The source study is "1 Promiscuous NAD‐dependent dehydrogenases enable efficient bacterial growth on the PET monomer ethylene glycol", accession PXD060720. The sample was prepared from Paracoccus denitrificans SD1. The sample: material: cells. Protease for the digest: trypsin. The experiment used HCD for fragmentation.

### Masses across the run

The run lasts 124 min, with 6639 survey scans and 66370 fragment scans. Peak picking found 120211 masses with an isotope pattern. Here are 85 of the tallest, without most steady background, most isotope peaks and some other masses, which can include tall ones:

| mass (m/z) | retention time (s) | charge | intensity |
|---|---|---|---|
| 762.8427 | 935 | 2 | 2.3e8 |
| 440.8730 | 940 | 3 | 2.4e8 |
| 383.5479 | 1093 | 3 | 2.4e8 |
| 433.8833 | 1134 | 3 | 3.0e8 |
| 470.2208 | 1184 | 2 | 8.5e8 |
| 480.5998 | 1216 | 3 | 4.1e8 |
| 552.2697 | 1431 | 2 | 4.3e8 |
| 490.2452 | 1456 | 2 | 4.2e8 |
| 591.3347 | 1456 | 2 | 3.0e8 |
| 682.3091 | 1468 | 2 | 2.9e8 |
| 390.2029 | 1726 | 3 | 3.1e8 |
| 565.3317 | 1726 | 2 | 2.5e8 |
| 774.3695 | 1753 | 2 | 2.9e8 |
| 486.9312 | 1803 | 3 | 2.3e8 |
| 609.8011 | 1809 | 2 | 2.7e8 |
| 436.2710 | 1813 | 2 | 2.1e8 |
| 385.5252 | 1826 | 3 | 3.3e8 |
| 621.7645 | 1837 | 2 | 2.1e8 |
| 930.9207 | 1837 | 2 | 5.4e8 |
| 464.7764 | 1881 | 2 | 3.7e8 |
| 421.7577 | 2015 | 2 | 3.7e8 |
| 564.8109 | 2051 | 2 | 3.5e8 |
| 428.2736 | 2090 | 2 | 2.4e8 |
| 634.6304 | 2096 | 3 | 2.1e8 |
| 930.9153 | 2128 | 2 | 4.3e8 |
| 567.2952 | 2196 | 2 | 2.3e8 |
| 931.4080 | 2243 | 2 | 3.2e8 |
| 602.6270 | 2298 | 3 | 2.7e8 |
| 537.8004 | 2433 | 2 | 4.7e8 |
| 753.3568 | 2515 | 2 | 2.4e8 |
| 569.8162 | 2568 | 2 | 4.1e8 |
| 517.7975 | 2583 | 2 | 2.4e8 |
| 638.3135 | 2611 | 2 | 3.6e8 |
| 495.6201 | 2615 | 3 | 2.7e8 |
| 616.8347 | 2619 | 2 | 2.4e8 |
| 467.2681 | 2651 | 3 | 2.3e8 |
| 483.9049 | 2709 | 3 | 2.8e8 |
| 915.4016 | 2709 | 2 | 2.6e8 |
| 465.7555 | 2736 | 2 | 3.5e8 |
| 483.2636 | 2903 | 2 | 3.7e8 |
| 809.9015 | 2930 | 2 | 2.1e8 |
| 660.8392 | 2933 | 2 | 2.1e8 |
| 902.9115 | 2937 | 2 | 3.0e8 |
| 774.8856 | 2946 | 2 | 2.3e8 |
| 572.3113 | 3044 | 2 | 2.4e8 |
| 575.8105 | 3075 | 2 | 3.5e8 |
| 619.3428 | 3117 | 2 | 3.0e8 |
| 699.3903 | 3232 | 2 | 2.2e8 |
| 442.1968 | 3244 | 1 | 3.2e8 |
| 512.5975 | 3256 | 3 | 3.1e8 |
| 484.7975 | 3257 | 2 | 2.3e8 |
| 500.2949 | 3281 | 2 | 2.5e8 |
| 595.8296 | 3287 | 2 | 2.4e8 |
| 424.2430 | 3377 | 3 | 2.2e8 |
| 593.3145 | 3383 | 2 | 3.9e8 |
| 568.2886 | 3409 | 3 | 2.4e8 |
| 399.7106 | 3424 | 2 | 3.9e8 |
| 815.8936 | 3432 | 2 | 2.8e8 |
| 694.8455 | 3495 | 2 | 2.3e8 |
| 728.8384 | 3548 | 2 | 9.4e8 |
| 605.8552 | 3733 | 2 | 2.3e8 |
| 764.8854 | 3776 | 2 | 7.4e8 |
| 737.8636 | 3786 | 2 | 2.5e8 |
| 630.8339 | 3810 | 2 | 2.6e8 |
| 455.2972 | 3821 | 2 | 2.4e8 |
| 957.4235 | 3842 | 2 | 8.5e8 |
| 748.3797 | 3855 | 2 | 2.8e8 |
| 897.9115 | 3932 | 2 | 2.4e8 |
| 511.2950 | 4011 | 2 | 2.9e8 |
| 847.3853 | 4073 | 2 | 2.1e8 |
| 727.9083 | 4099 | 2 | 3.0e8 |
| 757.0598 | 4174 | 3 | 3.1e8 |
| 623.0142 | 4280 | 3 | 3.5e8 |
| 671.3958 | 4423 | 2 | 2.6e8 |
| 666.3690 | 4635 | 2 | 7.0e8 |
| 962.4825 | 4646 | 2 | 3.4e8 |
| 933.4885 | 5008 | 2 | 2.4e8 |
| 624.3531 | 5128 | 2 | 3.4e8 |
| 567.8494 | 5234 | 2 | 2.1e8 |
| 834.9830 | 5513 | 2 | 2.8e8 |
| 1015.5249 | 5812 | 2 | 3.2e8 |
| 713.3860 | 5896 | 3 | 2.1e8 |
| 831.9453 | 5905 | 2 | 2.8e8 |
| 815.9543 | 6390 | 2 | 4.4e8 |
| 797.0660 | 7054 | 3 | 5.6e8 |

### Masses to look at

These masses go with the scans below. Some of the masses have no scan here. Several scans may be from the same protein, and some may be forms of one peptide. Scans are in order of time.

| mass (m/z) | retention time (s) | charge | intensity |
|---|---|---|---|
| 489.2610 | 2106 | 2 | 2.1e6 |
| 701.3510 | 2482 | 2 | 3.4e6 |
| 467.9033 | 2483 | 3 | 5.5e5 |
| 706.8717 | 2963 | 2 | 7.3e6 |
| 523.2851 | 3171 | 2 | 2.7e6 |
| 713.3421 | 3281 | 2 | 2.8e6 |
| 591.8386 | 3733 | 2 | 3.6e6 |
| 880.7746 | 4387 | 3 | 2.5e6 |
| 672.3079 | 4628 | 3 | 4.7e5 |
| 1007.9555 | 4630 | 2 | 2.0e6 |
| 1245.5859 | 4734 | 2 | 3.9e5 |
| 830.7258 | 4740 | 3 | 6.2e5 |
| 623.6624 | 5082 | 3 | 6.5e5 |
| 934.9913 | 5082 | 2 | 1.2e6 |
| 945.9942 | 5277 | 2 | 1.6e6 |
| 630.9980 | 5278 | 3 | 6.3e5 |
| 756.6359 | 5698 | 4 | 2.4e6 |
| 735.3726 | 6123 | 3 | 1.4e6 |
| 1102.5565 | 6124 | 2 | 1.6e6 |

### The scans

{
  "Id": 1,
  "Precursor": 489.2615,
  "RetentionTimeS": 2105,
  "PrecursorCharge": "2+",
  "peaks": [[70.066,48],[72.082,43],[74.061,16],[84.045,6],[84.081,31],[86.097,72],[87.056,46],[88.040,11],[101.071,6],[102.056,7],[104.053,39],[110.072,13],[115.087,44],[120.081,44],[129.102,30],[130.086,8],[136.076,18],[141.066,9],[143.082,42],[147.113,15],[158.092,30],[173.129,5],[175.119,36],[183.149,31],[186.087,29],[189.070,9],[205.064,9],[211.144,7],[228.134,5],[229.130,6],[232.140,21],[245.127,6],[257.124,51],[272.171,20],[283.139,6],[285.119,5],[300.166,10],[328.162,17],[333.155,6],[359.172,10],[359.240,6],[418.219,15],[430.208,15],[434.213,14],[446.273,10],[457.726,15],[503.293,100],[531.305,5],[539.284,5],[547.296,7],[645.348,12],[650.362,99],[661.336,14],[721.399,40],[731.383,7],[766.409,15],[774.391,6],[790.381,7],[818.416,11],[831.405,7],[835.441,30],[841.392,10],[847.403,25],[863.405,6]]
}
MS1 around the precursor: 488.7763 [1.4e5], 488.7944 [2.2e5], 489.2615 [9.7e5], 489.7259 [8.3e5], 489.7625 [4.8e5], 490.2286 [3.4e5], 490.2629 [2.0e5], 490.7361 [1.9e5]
Explained peaks: y1 +R (175.119), y3 +LA (359.240), y4 +S (446.273), y5 +G (503.293), y6 +F (650.362), y7 +A (721.399), y8 +N (835.441), b2 +AA (143.082), b3 +N (257.124), b4 +A (328.162), y1-NH3 (158.092), y8-NH3 (818.416), a2 (115.087), a3 (229.130), a4 (300.166), int. AN (186.087), int. NAF (333.155), immonium L/I (86.097), immonium N (87.056), immonium F (120.081)
Best hit: AANAFGSLAR - near certain
Probably co-isolated: M[Oxidation]GENIWGR (2+), giving b2 (205.064), y2 (232.140), y3 (418.219), y4 (531.305), y5 (645.348), y6 (774.391), y7 (831.405)

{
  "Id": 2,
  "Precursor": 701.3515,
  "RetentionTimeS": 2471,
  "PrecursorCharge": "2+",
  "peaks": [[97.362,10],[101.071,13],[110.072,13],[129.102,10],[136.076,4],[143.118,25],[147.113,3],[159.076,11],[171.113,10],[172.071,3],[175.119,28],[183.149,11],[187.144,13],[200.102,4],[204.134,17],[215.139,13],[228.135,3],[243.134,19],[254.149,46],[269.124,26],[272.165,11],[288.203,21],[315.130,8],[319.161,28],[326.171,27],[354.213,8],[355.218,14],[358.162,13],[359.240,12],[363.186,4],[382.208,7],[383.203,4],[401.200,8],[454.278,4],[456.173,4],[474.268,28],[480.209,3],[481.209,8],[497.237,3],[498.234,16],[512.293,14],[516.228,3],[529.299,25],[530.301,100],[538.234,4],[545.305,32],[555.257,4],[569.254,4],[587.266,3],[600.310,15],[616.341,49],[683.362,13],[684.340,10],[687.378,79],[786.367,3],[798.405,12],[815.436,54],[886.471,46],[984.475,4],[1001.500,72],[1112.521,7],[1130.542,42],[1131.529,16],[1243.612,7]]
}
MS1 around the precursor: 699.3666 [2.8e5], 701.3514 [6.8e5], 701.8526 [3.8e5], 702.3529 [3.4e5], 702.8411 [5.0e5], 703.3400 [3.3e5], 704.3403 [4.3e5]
Explained peaks: y1 +R (175.119), y2 +I (288.203), y4 +GE (474.268), y5 +A (545.305), y6 +A (616.341), y7 +A (687.378), y8 +Q (815.436), y9 +A (886.471), y10 +D (1001.500), y11 +E (1130.542), b2 +GT (159.076), b4 +LE (401.200), b5 +D (516.228), b6 +A (587.266), b8 +QA (786.367), y8-NH3 (798.405), y10-NH3 (984.475), b3-H2O (254.149), b6-H2O (569.254), int. TL-CO (187.144), int. AQ (200.102), int. TL (215.139), int. LE (243.134), int. DAQ (315.130), int. LED (358.162), immonium Q (101.071)
Best hit: GTLEDAQAAAGEIR - near certain

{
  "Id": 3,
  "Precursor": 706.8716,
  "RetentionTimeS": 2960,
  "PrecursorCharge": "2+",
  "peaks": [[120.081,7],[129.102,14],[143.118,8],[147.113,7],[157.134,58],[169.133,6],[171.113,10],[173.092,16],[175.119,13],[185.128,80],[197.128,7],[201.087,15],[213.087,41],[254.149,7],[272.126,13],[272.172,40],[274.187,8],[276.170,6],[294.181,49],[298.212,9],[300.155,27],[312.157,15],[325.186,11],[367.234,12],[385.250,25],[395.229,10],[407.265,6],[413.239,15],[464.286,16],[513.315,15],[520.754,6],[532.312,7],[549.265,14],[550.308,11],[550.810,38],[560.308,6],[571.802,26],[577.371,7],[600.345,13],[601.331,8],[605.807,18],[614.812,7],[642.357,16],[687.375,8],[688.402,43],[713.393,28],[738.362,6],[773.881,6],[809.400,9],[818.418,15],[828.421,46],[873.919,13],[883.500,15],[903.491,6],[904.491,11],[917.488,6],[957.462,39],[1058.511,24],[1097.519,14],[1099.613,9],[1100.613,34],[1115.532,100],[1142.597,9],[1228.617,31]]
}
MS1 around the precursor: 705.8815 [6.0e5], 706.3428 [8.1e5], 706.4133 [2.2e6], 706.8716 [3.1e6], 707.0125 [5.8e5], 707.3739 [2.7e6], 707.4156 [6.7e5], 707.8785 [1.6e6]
Explained peaks: y1 +R (175.119), y2 +P (272.172), y4 +QL (513.315), y5 +E (642.357), y6 +A (713.393), y7 +D (828.421), y8 +E (957.462), y9 +T (1058.511), y10 +G (1115.532), y11 +L (1228.617), y11(2+) (614.812), b2 +AL (185.128), b3 +L (298.212), y9-H2O(2+) (520.754), y10-H2O (1097.519), y10-H2O(2+) (549.265), y11-H2O(2+) (605.807), a2 (157.134), int. LG-CO (143.118), int. LG (171.113), int. AE-CO (173.092), int. AE (201.087)
Best hit: ALLGTEDAEQLPR - near certain

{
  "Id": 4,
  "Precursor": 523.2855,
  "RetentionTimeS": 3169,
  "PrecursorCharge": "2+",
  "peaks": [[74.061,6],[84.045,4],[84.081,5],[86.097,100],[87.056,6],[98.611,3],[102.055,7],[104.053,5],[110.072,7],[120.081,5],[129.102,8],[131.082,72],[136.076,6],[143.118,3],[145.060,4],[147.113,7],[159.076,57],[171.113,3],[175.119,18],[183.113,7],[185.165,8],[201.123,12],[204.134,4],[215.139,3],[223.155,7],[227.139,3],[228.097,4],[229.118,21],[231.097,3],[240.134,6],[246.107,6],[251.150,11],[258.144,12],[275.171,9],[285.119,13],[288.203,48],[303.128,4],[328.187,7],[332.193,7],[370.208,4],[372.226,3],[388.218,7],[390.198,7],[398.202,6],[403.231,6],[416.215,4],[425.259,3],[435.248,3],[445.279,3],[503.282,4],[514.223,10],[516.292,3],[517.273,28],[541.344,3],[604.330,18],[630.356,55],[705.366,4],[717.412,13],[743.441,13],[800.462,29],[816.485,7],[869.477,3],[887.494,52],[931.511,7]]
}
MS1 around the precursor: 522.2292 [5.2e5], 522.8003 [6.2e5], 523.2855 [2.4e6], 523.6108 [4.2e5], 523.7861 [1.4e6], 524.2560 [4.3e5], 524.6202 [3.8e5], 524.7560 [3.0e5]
Explained peaks: y1 +R (175.119), y2 +L (288.203), y3 +D (403.231), y4 +N (517.273), y5 +L (630.356), y6 +L (743.441), y6(2+) (372.226), y7 +G (800.462), y8 +S (887.494), b2 +SA (159.076), b3 +S (246.107), b4 +G (303.128), b5 +L (416.215), y8-H2O (869.477), y8-H2O(2+) (435.248), b3-H2O (228.097), b4-H2O (285.119), b5-H2O (398.202), a2 (131.082), a5 (388.218), int. GL-CO (143.118), int. SG (145.060), int. GL (171.113), int. SGL-H2O (240.134), int. SGL (258.144), immonium L/I (86.097), immonium N (87.056)
Best hit: SASGLLNDLR - near certain
Probably co-isolated: LDVITLDAGK (2+), giving y1 (147.113), y2 (204.134), b2 (229.118), y3 (275.171), b3 (328.187), y4 (390.198), y5 (503.282), y6 (604.330), y7 (717.412), y8 (816.485), y9 (931.511)

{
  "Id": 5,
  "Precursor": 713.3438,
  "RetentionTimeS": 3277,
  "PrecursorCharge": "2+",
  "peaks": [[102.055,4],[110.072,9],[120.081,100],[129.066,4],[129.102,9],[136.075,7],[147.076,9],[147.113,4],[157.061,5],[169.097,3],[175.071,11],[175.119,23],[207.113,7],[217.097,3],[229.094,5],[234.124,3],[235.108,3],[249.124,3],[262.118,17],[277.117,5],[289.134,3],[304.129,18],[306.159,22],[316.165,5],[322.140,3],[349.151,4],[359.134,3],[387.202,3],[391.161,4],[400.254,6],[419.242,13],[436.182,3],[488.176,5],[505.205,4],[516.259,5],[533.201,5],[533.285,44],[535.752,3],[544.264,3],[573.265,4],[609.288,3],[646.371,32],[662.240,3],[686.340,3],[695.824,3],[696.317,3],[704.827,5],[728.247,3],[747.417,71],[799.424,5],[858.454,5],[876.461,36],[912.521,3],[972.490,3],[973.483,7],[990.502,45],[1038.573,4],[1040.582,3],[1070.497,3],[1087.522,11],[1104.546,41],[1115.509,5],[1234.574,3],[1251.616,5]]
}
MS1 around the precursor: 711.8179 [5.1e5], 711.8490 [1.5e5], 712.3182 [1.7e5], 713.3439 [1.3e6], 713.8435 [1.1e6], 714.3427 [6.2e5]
Explained peaks: y1 +R (175.119), y2 +M (306.159), y3 +L (419.242), y4 +N (533.285), y5 +I (646.371), y6 +T (747.417), y7 +E (876.461), y8 +N (990.502), y9 +N (1104.546), y10 +F (1251.616), b2 +SS (175.071), b3 +F (322.140), b4 +N (436.182), y2-NH3 (289.134), y4-NH3 (516.259), y7-H2O (858.454), y8-H2O (972.490), y8-NH3 (973.483), y9-NH3 (1087.522), y9-NH3(2+) (544.264), b2-H2O (157.061), b3-H2O (304.129), b5-NH3 (533.201), b6-NH3 (662.240), a2 (147.076), prec-NH3(2+) (704.827), int. SF-CO (207.113), int. SF-H2O (217.097), int. NN (229.094), int. FN-CO (234.124), int. SF (235.108), int. FN (262.118), int. SFN (349.151), int. FNNE (505.205), immonium E (102.055), immonium F (120.081)
Best hit: SSFNNETINLMR - near certain

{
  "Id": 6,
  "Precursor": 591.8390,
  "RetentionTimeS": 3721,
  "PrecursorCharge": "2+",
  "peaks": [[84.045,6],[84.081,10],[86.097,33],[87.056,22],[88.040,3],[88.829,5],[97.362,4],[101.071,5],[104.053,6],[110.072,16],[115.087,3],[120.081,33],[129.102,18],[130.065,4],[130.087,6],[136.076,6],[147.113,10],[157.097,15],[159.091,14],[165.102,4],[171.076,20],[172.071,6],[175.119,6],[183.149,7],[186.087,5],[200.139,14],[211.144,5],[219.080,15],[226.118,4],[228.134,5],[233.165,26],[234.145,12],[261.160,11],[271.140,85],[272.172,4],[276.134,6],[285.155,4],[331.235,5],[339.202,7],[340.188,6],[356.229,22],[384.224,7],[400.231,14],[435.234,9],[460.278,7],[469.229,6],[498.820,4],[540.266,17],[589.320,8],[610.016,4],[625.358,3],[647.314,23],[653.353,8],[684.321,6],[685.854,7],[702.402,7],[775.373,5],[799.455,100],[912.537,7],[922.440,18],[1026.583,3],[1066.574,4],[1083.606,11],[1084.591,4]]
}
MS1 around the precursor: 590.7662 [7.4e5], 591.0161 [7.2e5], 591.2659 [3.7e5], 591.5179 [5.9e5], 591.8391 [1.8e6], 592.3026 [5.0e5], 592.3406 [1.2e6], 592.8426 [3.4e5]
Explained peaks: y1 +K (147.113), y3 +AL (331.235), y4 +E (460.278), y5 +E (589.320), y6 +I (702.402), y7 +P (799.455), y7(2+) (400.231), y8 +L (912.537), y9 +N (1026.583), y10 +G (1083.606), b2 +VG (157.097), b3 +N (271.140), b4 +L (384.224), y1-NH3 (130.087), y10-NH3 (1066.574), a2 (129.102), a4 (356.229), int. GN (172.071), int. LP-CO (183.149), int. NL-CO (200.139), int. LP (211.144), int. NL (228.134), int. GNL (285.155), int. PIE (340.188), int. PIEE (469.229), int. PIEEA (540.266), int. PIEEAL (653.353), immonium E-H2O (84.045), immonium K-NH3 (84.081), immonium L/I (86.097), immonium N (87.056)
Best hit: VGNLPIEEALK - near certain
Probably co-isolated: FIFQPDYPR (2+), giving y1 (175.119), b2 (261.160), y2 (272.172), y3 (435.234), y5 (647.314), y6 (775.373), y7 (922.440)

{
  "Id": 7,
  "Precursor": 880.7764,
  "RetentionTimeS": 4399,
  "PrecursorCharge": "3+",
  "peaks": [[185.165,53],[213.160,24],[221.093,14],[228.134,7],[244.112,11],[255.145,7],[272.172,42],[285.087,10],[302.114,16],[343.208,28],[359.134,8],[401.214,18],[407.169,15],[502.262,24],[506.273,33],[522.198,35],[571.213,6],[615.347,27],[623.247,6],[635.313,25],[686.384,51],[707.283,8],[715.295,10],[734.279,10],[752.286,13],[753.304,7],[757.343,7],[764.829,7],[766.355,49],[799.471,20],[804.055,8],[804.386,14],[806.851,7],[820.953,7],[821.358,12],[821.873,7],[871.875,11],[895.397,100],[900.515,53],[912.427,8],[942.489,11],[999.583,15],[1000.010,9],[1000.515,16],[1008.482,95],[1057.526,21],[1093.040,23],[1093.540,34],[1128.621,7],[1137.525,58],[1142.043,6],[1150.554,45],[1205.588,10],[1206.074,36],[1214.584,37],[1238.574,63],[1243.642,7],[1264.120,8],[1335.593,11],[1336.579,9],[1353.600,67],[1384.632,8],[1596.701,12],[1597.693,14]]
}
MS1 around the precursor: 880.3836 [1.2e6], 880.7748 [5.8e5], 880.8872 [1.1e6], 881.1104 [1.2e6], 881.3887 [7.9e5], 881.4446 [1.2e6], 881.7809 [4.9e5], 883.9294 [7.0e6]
Explained peaks: y3 +PER (401.214), y4 +T (502.262), y5 +L (615.347), y6 +A (686.384), y7 +L (799.471), y8 +T (900.515), y9 +V (999.583), y10 +E (1128.621), y14(2+) (820.953), y16(2+) +QD (942.489), y17(2+) +D (1000.010), y18(2+) +D (1057.526), y19(2+) +A (1093.040), y20(2+) +D (1150.554), y21(2+) +Q (1214.584), y22(2+) +V (1264.120), b2 +IV (213.160), b7 (757.343), b12 (1384.632), y20-NH3(2+) (1142.043), y21-H2O(2+) (1205.588), y21-NH3(2+) (1206.074), b11-NH3 (1238.574), b16-H2O(2+) (912.427), a2 (185.165), int. VQ (228.134), y17(2+) 13C (1000.515), y19(2+) 13C (1093.540)
Best hit: IVQDADDQDRVEQEVTLALTPER - very likely; or IVQDADDQDRVEQEVTLALTEPR - long shot
Two adjacent residues could be the other way round.
Probably co-isolated: YGWDTEIEMEYAPR (2+), giving b2 (221.093), y2 (272.172), y3 (343.208), b3 (407.169), y4 (506.273), b4 (522.198), b5 (623.247), y5 (635.313), b6 (752.286), y6 (766.355), y7 (895.397), y8 (1008.482), y9 (1137.525), y11 (1353.600), y13 (1596.701)

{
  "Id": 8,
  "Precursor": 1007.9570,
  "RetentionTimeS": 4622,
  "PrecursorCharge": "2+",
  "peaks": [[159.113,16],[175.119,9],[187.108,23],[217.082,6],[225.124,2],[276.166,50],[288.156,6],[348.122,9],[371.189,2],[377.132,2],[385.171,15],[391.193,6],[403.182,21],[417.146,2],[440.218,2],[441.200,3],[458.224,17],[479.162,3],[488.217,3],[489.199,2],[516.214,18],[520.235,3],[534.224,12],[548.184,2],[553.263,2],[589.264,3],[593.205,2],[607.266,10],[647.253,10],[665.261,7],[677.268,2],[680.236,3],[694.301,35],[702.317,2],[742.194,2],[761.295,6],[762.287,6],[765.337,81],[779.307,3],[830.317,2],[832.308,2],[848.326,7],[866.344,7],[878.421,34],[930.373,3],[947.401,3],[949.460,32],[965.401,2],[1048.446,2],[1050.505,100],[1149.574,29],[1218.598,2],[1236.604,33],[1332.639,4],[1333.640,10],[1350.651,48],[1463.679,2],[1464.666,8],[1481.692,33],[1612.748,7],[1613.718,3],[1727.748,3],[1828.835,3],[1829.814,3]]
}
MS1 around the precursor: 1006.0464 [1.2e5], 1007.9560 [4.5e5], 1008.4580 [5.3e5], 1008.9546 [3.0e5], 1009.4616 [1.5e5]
Explained peaks: y1 +R (175.119), y2 +T (276.166), y3 +D (391.193), y4 +E (520.235), y5 +S (607.266), y6 +S (694.301), y7 +A (765.337), y8 +I (878.421), y9 +A (949.460), y10 +T (1050.505), y11 +V (1149.574), y12 +S (1236.604), y13 +N (1350.651), y14 +M (1481.692), y16 +DM (1727.748), b2 +SV (187.108), b3 +T (288.156), b4 +D (403.182), b5 +M (534.224), b6 +M (665.261), b7 +N (779.307), b8 +S (866.344), b9 +V (965.401), y6-NH3 (677.268), y12-H2O (1218.598), y13-H2O (1332.639), y14-H2O (1463.679), y14-NH3 (1464.666), b4-H2O (385.171), b5-H2O (516.214), b6-H2O (647.253), b7-H2O (761.295), b7-NH3 (762.287), b8-H2O (848.326), b9-H2O (947.401), b10-H2O (1048.446), a2 (159.113), int. TD (217.082), int. TDM (348.122), int. MMN (377.132), int. TDMM (479.162)
Best hit: SVTDMMNSVTAIASSEDTR - near certain

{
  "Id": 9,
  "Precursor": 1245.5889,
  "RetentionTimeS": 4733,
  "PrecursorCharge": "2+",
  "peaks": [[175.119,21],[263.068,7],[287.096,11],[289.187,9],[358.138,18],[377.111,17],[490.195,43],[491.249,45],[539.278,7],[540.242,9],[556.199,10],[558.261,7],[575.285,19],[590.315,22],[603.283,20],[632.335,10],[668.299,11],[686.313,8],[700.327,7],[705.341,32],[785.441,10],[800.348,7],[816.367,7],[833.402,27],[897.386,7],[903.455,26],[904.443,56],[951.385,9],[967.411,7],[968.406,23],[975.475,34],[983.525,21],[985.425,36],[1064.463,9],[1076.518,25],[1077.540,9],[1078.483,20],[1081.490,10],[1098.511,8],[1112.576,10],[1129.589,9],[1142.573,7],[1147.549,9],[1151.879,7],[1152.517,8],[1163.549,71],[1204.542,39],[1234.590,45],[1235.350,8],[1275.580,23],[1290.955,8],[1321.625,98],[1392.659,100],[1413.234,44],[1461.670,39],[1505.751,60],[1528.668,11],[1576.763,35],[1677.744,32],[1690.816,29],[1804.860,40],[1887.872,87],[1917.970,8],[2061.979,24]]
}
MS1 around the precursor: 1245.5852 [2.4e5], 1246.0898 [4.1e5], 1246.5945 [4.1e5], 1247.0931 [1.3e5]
Explained peaks: y3 +AAK (289.187), y5 +SD (491.249), y6 +V (590.315), y7 +D (705.341), y8 +Q (833.402), y9 +A (904.443), y10 +A (975.475), y11 +T (1076.518), y12 +S (1163.549), y13 +A (1234.590), y14 +S (1321.625), y15 +A (1392.659), y16 +L (1505.751), y17 +A (1576.763), y18 +N (1690.816), y19 +N (1804.860), y20 +L (1917.970), y22 +GS (2061.979), b3 +DGN (287.096), b4 +A (358.138), b8 (686.313), b9 +N (800.348), b11 +NA (985.425), b12 +L (1098.511), y8-NH3 (816.367), b7-NH3 (556.199), b8-H2O (668.299), b10-NH3 (897.386), b11-H2O (967.411), b11-NH3 (968.406), b12-NH3 (1081.490), b13-NH3 (1152.517)
Best hit: DGNAAGSLNNALASASTAAQDVSDAAK - near certain

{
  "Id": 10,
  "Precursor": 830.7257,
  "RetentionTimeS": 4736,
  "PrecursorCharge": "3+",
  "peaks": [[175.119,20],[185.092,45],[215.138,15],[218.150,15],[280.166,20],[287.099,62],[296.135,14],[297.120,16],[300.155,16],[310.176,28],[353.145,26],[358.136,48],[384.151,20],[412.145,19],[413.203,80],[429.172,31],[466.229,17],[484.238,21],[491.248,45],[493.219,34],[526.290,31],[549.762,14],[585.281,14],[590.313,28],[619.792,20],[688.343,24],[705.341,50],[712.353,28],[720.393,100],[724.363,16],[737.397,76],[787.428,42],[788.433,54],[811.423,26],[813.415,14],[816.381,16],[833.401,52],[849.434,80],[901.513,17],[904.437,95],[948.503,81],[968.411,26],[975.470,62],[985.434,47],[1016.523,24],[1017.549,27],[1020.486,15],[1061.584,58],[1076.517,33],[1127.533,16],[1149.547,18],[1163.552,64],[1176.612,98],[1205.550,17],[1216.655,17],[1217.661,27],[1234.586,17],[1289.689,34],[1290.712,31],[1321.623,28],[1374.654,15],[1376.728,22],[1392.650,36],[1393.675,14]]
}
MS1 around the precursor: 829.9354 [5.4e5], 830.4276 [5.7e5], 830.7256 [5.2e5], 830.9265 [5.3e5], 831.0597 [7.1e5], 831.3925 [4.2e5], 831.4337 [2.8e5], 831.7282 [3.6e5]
The same neutral mass as scan 9, in a different charge state and at about the same time. Shared peaks include scan 9's y8, y9, y10, y11, y12, y13, y14 and y15.
Explained peaks: y2 +AK (218.150), y5 +SDA (491.248), y6 +V (590.313), y7 +D (705.341), y8 +Q (833.401), y9 +A (904.437), y10 +A (975.470), y11 +T (1076.517), y12 +S (1163.552), y13 +A (1234.586), y14 +S (1321.623), y15 +A (1392.650), b3 +DGN (287.099), b4 +A (358.136), b5 +A (429.172), b11 (985.434), y8-NH3 (816.381), y15-H2O (1374.654), b5-NH3 (412.145), b11-NH3 (968.411)
Best hit: DGNAAGSLNNALASASTAAQDVSDAAK - near certain

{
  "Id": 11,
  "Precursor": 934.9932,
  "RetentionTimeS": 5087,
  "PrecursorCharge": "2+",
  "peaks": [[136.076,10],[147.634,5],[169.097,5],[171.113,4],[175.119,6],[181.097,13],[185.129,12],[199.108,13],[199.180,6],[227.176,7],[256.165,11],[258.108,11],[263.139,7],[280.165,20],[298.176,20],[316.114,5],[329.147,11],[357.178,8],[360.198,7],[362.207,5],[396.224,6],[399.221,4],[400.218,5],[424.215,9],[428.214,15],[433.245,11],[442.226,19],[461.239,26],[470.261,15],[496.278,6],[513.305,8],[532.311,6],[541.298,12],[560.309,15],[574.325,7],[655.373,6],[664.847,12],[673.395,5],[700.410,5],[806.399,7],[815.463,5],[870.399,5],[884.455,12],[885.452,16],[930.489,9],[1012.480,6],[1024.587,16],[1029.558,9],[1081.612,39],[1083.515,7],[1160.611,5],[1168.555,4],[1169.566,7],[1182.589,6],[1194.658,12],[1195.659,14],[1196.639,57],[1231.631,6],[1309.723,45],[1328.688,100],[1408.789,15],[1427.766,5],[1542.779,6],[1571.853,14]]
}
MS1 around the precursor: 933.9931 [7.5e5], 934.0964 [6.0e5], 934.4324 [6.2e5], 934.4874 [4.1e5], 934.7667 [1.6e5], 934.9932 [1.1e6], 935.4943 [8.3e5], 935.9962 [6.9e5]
Explained peaks: y6 (574.325), y8 +QI (815.463), y9 +D (930.489), y10 +V (1029.558), y12 +AM (1231.631), y13 +P (1328.688), y13(2+) (664.847), y14 +V (1427.766), y15 +D (1542.779), b2 +LA (185.129), b3 +A (256.165), b5 +AD (442.226), b6 +V (541.298), b12 (1182.589), b5-H2O (424.215), a6 (513.305), int. AAD (258.108), int. AAAD (329.147), int. DQI (357.178), int. QIDA (428.214)
Best hit: LAAADVPAMVDQIDAAAVK - near certain
Probably co-isolated: PTVYVLNGPNLNLLGQR (2+), giving y1 (175.119), b2 (199.108), b3 (298.176), y3 (360.198), b4 (461.239), b5 (560.309), b6 (673.395), y6 (700.410), y9 (1024.587), y10 (1081.612), y11 (1195.659)

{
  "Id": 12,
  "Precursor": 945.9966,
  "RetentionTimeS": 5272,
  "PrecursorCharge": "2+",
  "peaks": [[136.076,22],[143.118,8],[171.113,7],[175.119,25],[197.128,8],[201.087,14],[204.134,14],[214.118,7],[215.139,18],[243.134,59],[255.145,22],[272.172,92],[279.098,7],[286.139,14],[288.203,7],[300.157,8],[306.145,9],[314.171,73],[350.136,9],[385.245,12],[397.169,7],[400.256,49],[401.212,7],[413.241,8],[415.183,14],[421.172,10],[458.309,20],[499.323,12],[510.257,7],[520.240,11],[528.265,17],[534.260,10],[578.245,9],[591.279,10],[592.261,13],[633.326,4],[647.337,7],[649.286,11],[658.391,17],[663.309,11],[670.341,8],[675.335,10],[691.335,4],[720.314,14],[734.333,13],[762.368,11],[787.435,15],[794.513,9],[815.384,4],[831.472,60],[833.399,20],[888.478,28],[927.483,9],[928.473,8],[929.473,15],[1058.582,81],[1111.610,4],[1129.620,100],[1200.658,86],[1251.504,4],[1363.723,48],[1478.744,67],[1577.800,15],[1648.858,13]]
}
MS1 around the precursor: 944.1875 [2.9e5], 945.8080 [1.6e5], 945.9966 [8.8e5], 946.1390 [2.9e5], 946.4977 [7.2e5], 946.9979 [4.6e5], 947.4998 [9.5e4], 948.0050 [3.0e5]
Explained peaks: y1 +R (175.119), y2 +L (288.203), y4 +GI (458.309), y6 +AE (658.391), y7 +E (787.435), y8 +T (888.478), y10 +IG (1058.582), y11 +A (1129.620), y12 +A (1200.658), y13 +Y (1363.723), y14 +D (1478.744), y15 +V (1577.800), y16 +A (1648.858), b2 +IE (243.134), b3 +A (314.171), b4 +V (413.241), b5 +D (528.265), b6 +Y (691.335), b7 +A (762.368), b8 +A (833.399), y9-H2O (927.483), y11-H2O (1111.610), b5-H2O (510.257), b8-H2O (815.384), b9-H2O (928.473), a2 (215.139), a4 (385.245), int. AV-CO (143.118), int. AV (171.113), int. EA (201.087), int. DY (279.098), int. AVD (286.139), int. EAV (300.157), int. YAA (306.145), int. DYA (350.136), int. EAVD (415.183), int. DYAA (421.172), immonium Y (136.076)
Best hit: IEAVDYAAIGTEAEGILR - near certain

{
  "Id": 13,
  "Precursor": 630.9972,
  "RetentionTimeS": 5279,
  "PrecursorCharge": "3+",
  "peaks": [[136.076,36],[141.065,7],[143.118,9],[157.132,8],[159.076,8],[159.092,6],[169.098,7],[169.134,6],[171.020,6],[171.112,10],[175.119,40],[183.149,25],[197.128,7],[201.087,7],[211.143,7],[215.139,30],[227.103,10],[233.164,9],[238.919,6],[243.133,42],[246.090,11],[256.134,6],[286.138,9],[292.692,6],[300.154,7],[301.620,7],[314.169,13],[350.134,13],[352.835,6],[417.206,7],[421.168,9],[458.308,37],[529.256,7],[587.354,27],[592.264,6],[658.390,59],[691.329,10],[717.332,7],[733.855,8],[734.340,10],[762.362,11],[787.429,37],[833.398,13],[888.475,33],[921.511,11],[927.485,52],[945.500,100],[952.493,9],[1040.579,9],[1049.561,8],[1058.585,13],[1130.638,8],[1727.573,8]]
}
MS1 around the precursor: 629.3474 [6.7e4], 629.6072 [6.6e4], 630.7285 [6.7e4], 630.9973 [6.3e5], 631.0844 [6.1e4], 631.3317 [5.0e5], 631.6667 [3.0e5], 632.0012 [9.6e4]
The same neutral mass as scan 12, at another charge and at about the same time. The peaks in common include scan 12's b7, b8, y1, y4, y6, y7, y8 and y10.
Explained peaks: y1 +R (175.119), y4 +GIL (458.308), y5 +E (587.354), y6 +A (658.390), y7 +E (787.429), y8 +T (888.475), y9 +G (945.500), y10 +I (1058.585), b2 +IE (243.133), b3 +A (314.169), b6 +VDY (691.329), b7 +A (762.362), b8 +A (833.398), y9-H2O (927.485), y10-H2O (1040.579), a2 (215.139), int. GT-H2O (141.065), int. AV-CO (143.118), int. GT (159.076), int. AV (171.112), int. EA (201.087), int. AVD (286.138), int. EAV (300.154), int. DYA (350.134), int. DYAA (421.168), immonium Y (136.076)
Best hit: IEAVDYAAIGTEAEGILR - near certain

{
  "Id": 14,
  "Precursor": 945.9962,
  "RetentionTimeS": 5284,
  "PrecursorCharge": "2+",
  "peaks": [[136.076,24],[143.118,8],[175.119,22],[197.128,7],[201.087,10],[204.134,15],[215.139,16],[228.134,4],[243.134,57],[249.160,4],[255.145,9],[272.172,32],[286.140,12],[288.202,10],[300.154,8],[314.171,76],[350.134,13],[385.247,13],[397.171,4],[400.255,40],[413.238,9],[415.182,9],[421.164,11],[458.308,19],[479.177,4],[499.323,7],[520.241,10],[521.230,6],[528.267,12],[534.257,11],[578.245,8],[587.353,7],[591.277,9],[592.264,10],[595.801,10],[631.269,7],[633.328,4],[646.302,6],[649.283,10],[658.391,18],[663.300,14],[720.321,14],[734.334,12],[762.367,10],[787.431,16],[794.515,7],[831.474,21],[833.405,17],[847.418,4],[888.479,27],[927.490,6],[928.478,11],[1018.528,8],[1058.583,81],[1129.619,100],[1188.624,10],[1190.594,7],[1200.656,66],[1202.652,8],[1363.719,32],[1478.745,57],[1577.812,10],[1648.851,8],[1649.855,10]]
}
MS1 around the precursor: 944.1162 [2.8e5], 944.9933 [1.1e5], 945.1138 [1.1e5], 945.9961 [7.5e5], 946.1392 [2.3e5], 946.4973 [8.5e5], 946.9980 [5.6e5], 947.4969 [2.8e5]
The same precursor as scan 12 and at about the same time. The peaks in common include scan 12's y8, y10, y11, y12, y13, y14, y15 and y16.
Explained peaks: y1 +R (175.119), y2 +L (288.202), y4 +GI (458.308), y5 +E (587.353), y6 +A (658.391), y7 +E (787.431), y8 +T (888.479), y10 +IG (1058.583), y11 +A (1129.619), y12 +A (1200.656), y13 +Y (1363.719), y14 +D (1478.745), y15 +V (1577.812), y16 +A (1648.851), b2 +IE (243.134), b3 +A (314.171), b4 +V (413.238), b5 +D (528.267), b7 +YA (762.367), b8 +A (833.405), y9-H2O (927.490), b9-H2O (928.478), a2 (215.139), a4 (385.247), int. EA (201.087), int. AVD (286.140), int. EAV (300.154), int. DYA (350.134), int. EAVD (415.182), immonium Y (136.076), y16 13C (1649.855)
Best hit: IEAVDYAAIGTEAEGILR - near certain

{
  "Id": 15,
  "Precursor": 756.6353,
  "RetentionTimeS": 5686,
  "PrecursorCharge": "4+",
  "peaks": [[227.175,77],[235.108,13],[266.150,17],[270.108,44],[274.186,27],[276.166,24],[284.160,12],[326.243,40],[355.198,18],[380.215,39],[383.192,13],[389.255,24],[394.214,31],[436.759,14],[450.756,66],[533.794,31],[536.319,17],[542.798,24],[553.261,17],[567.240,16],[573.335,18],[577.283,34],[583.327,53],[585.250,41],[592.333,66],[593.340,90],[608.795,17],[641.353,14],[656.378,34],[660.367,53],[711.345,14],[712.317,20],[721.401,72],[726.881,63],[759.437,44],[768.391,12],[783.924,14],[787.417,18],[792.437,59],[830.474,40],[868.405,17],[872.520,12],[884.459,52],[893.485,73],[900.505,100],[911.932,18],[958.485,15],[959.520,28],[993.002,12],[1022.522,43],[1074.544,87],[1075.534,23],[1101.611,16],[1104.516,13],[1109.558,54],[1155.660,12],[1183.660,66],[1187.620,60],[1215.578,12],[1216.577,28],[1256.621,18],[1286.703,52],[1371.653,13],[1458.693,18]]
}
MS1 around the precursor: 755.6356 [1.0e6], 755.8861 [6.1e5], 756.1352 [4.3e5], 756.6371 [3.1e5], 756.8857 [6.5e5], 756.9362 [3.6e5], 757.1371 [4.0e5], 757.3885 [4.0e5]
Explained peaks: y2 +TR (276.166), y4 +FL (536.319), y5 +G (593.340), y6 +Q (721.401), y7 +A (792.437), y8 +T (893.485), y9 +E (1022.522), y10 +S (1109.558), y11 +F (1256.621), y12 +D (1371.653), y13 +S (1458.693), b5 (577.283), b7 +PI (787.417), b7(2+) (394.214), b8 +I (900.505), b8(2+) (450.756), b10(2+) +PS (542.798), b11 +V (1183.660), b11(2+) (592.333), b14(2+) +PGD (726.881), b17(2+) +ISD (884.459), y17-H2O(2+) (911.932), b10-H2O(2+) (533.794), b11-H2O(2+) (583.327), b13-H2O(2+) (660.367), a11 (1155.660), int. II (227.175), int. FS (235.108), int. PSV-H2O (266.150), int. PGD (270.108), int. PSV (284.160), int. PGDI (383.192), int. PSVPGD (553.261), int. PGDISD (585.250)
Best hit: EGRPHPIIPSVPGDISDFSETAQGFLTR - near certain

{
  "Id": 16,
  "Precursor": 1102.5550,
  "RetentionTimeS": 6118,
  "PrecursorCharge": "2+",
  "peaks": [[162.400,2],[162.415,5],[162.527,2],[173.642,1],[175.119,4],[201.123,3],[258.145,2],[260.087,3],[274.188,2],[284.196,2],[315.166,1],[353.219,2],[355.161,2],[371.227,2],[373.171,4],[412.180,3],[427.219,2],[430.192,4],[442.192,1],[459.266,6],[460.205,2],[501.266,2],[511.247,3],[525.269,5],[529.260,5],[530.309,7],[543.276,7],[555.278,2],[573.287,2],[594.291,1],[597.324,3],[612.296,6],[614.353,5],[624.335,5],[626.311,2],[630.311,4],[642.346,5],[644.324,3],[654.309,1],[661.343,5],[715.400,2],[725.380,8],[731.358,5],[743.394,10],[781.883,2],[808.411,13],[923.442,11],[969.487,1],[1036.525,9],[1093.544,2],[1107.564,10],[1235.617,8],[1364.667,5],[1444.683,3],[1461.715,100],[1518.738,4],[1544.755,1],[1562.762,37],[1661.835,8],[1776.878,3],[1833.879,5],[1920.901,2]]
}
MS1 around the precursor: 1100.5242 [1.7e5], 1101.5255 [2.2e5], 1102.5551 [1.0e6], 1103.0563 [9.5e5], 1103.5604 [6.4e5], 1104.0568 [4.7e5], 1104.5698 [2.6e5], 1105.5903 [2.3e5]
Explained peaks: y1 +R (175.119), y2 +V (274.188), y4 +GQ (459.266), y5 +A (530.309), y6 +M (661.343), y7 +F (808.411), y8 +D (923.442), y9 +L (1036.525), y10 +A (1107.564), y11 +Q (1235.617), y12 +E (1364.667), y13 +P (1461.715), y13(2+) (731.358), y14 +T (1562.762), y14(2+) (781.883), y15 +V (1661.835), y16 +D (1776.878), y17 +G (1833.879), y18 +S (1920.901), b3 +LGL (284.196), b4 +S (371.227), b6 +GD (543.276), b7 +V (642.346), b8 +T (743.394), b10 +PE (969.487), y6-NH3 (644.324), y13-NH3 (1444.683), y14-H2O (1544.755), b4-H2O (353.219), b6-H2O (525.269), b7-H2O (624.335), b8-H2O (725.380), a7 (614.353), a8 (715.400), prec-H2O(2+) (1093.544), int. LS (201.123), int. GLS (258.145), int. SGD (260.087), int. GLSG (315.166), int. PEQ (355.161), int. LSGD (373.171), int. VTPE (427.219), int. PEQALD (654.309)
Best hit: LGLSGDVTPEQALDFMAGQVR - near certain

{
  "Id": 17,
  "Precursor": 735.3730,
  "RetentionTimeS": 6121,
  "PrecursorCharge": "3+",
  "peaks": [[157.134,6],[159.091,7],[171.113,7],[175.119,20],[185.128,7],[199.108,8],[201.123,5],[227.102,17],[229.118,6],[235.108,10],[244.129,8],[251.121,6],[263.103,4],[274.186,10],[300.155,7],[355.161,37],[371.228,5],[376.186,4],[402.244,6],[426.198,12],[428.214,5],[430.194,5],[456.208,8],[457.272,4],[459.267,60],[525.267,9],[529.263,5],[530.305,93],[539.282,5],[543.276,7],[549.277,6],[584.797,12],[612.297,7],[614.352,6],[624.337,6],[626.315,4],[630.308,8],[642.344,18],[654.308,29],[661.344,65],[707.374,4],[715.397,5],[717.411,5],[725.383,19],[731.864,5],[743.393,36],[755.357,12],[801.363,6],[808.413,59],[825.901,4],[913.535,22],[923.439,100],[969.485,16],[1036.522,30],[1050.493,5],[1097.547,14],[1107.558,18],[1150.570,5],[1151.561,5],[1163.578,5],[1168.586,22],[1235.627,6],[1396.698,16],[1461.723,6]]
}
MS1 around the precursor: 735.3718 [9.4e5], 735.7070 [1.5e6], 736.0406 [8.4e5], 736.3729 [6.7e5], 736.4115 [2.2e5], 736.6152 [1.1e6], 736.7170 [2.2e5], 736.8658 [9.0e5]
The same neutral mass as scan 16, in a different charge state and at about the same time. Recurring here: that scan's y5, y6, y7, y8, y9, y10, y11 and y13.
Explained peaks: y1 +R (175.119), y2 +V (274.186), y3 +Q (402.244), y4 +G (459.267), y5 +A (530.305), y6 +M (661.344), y7 +F (808.413), y8 +D (923.439), y9 +L (1036.522), y10 +A (1107.558), y11 +Q (1235.627), y13 +PE (1461.723), b2 +LG (171.113), b4 +LS (371.228), b6 +GD (543.276), b7 +V (642.344), b8 +T (743.393), b10 +PE (969.485), b11 +Q (1097.547), b12 +A (1168.586), b14 +LD (1396.698), b6-H2O (525.267), b7-H2O (624.337), b8-H2O (725.383), b12-H2O (1150.570), b12-NH3 (1151.561), a7 (614.352), a8 (715.397), int. AL-CO (157.134), int. AL (185.128), int. TP (199.108), int. LS (201.123), int. PE (227.102), int. LD (229.118), int. DF-CO (235.108), int. DF (263.103), int. ALD (300.155), int. PEQ (355.161), int. LDF (376.186), int. PEQA (426.198), int. QALD (428.214), int. TPEQ (456.208), int. PEQAL (539.282), int. PEQALD (654.308)
Best hit: LGLSGDVTPEQALDFMAGQVR - near certain

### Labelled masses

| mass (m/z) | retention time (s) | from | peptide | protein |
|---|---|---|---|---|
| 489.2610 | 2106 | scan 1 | AANAFGSLAR | Mammalian cell entry related domain protein (A1B5I5) |
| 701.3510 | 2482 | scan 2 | GTLEDAQAAAGEIR | Mammalian cell entry related domain protein (A1B5I5) |
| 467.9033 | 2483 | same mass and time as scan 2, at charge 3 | GTLEDAQAAAGEIR | Mammalian cell entry related domain protein (A1B5I5) |
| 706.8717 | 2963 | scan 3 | ALLGTEDAEQLPR | Mammalian cell entry related domain protein (A1B5I5) |
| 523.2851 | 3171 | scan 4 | SASGLLNDLR | Mammalian cell entry related domain protein (A1B5I5) |
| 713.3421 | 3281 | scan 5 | SSFNNETINLMR | Mammalian cell entry related domain protein (A1B5I5) |
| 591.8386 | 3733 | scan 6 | VGNLPIEEALK | Mammalian cell entry related domain protein (A1B5I5) |
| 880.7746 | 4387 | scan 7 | IVQDADDQDRVEQEVTLALTPER | Mammalian cell entry related domain protein (A1B5I5) |
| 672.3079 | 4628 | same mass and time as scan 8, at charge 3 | SVTDMMNSVTAIASSEDTR | Mammalian cell entry related domain protein (A1B5I5) |
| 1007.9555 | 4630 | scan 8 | SVTDMMNSVTAIASSEDTR | Mammalian cell entry related domain protein (A1B5I5) |
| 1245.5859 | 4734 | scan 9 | DGNAAGSLNNALASASTAAQDVSDAAK | Mammalian cell entry related domain protein (A1B5I5) |
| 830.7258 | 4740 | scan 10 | DGNAAGSLNNALASASTAAQDVSDAAK | Mammalian cell entry related domain protein (A1B5I5) |
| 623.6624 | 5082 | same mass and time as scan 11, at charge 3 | LAAADVPAMVDQIDAAAVK | Mammalian cell entry related domain protein (A1B5I5) |
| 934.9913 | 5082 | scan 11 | LAAADVPAMVDQIDAAAVK | Mammalian cell entry related domain protein (A1B5I5) |
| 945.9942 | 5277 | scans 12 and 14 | IEAVDYAAIGTEAEGILR | Mammalian cell entry related domain protein (A1B5I5) |
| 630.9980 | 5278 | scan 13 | IEAVDYAAIGTEAEGILR | Mammalian cell entry related domain protein (A1B5I5) |
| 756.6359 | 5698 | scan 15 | EGRPHPIIPSVPGDISDFSETAQGFLTR | Mammalian cell entry related domain protein (A1B5I5) |
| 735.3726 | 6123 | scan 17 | LGLSGDVTPEQALDFMAGQVR | Mammalian cell entry related domain protein (A1B5I5) |
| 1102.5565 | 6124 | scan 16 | LGLSGDVTPEQALDFMAGQVR | Mammalian cell entry related domain protein (A1B5I5) |

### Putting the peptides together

- Scans 1, 2, 3, 4, 5, 6, 7, 8, 9, 10, 11, 12, 13, 14, 15, 16 and 17: 13 peptides of Mammalian cell entry related domain protein (Pden_2692, A1B5I5). These scans cover residues 340-383, 418-475, 483-496, 527-563, 567-579, 587-623, 650-661 and 666-675 of its 688 residues.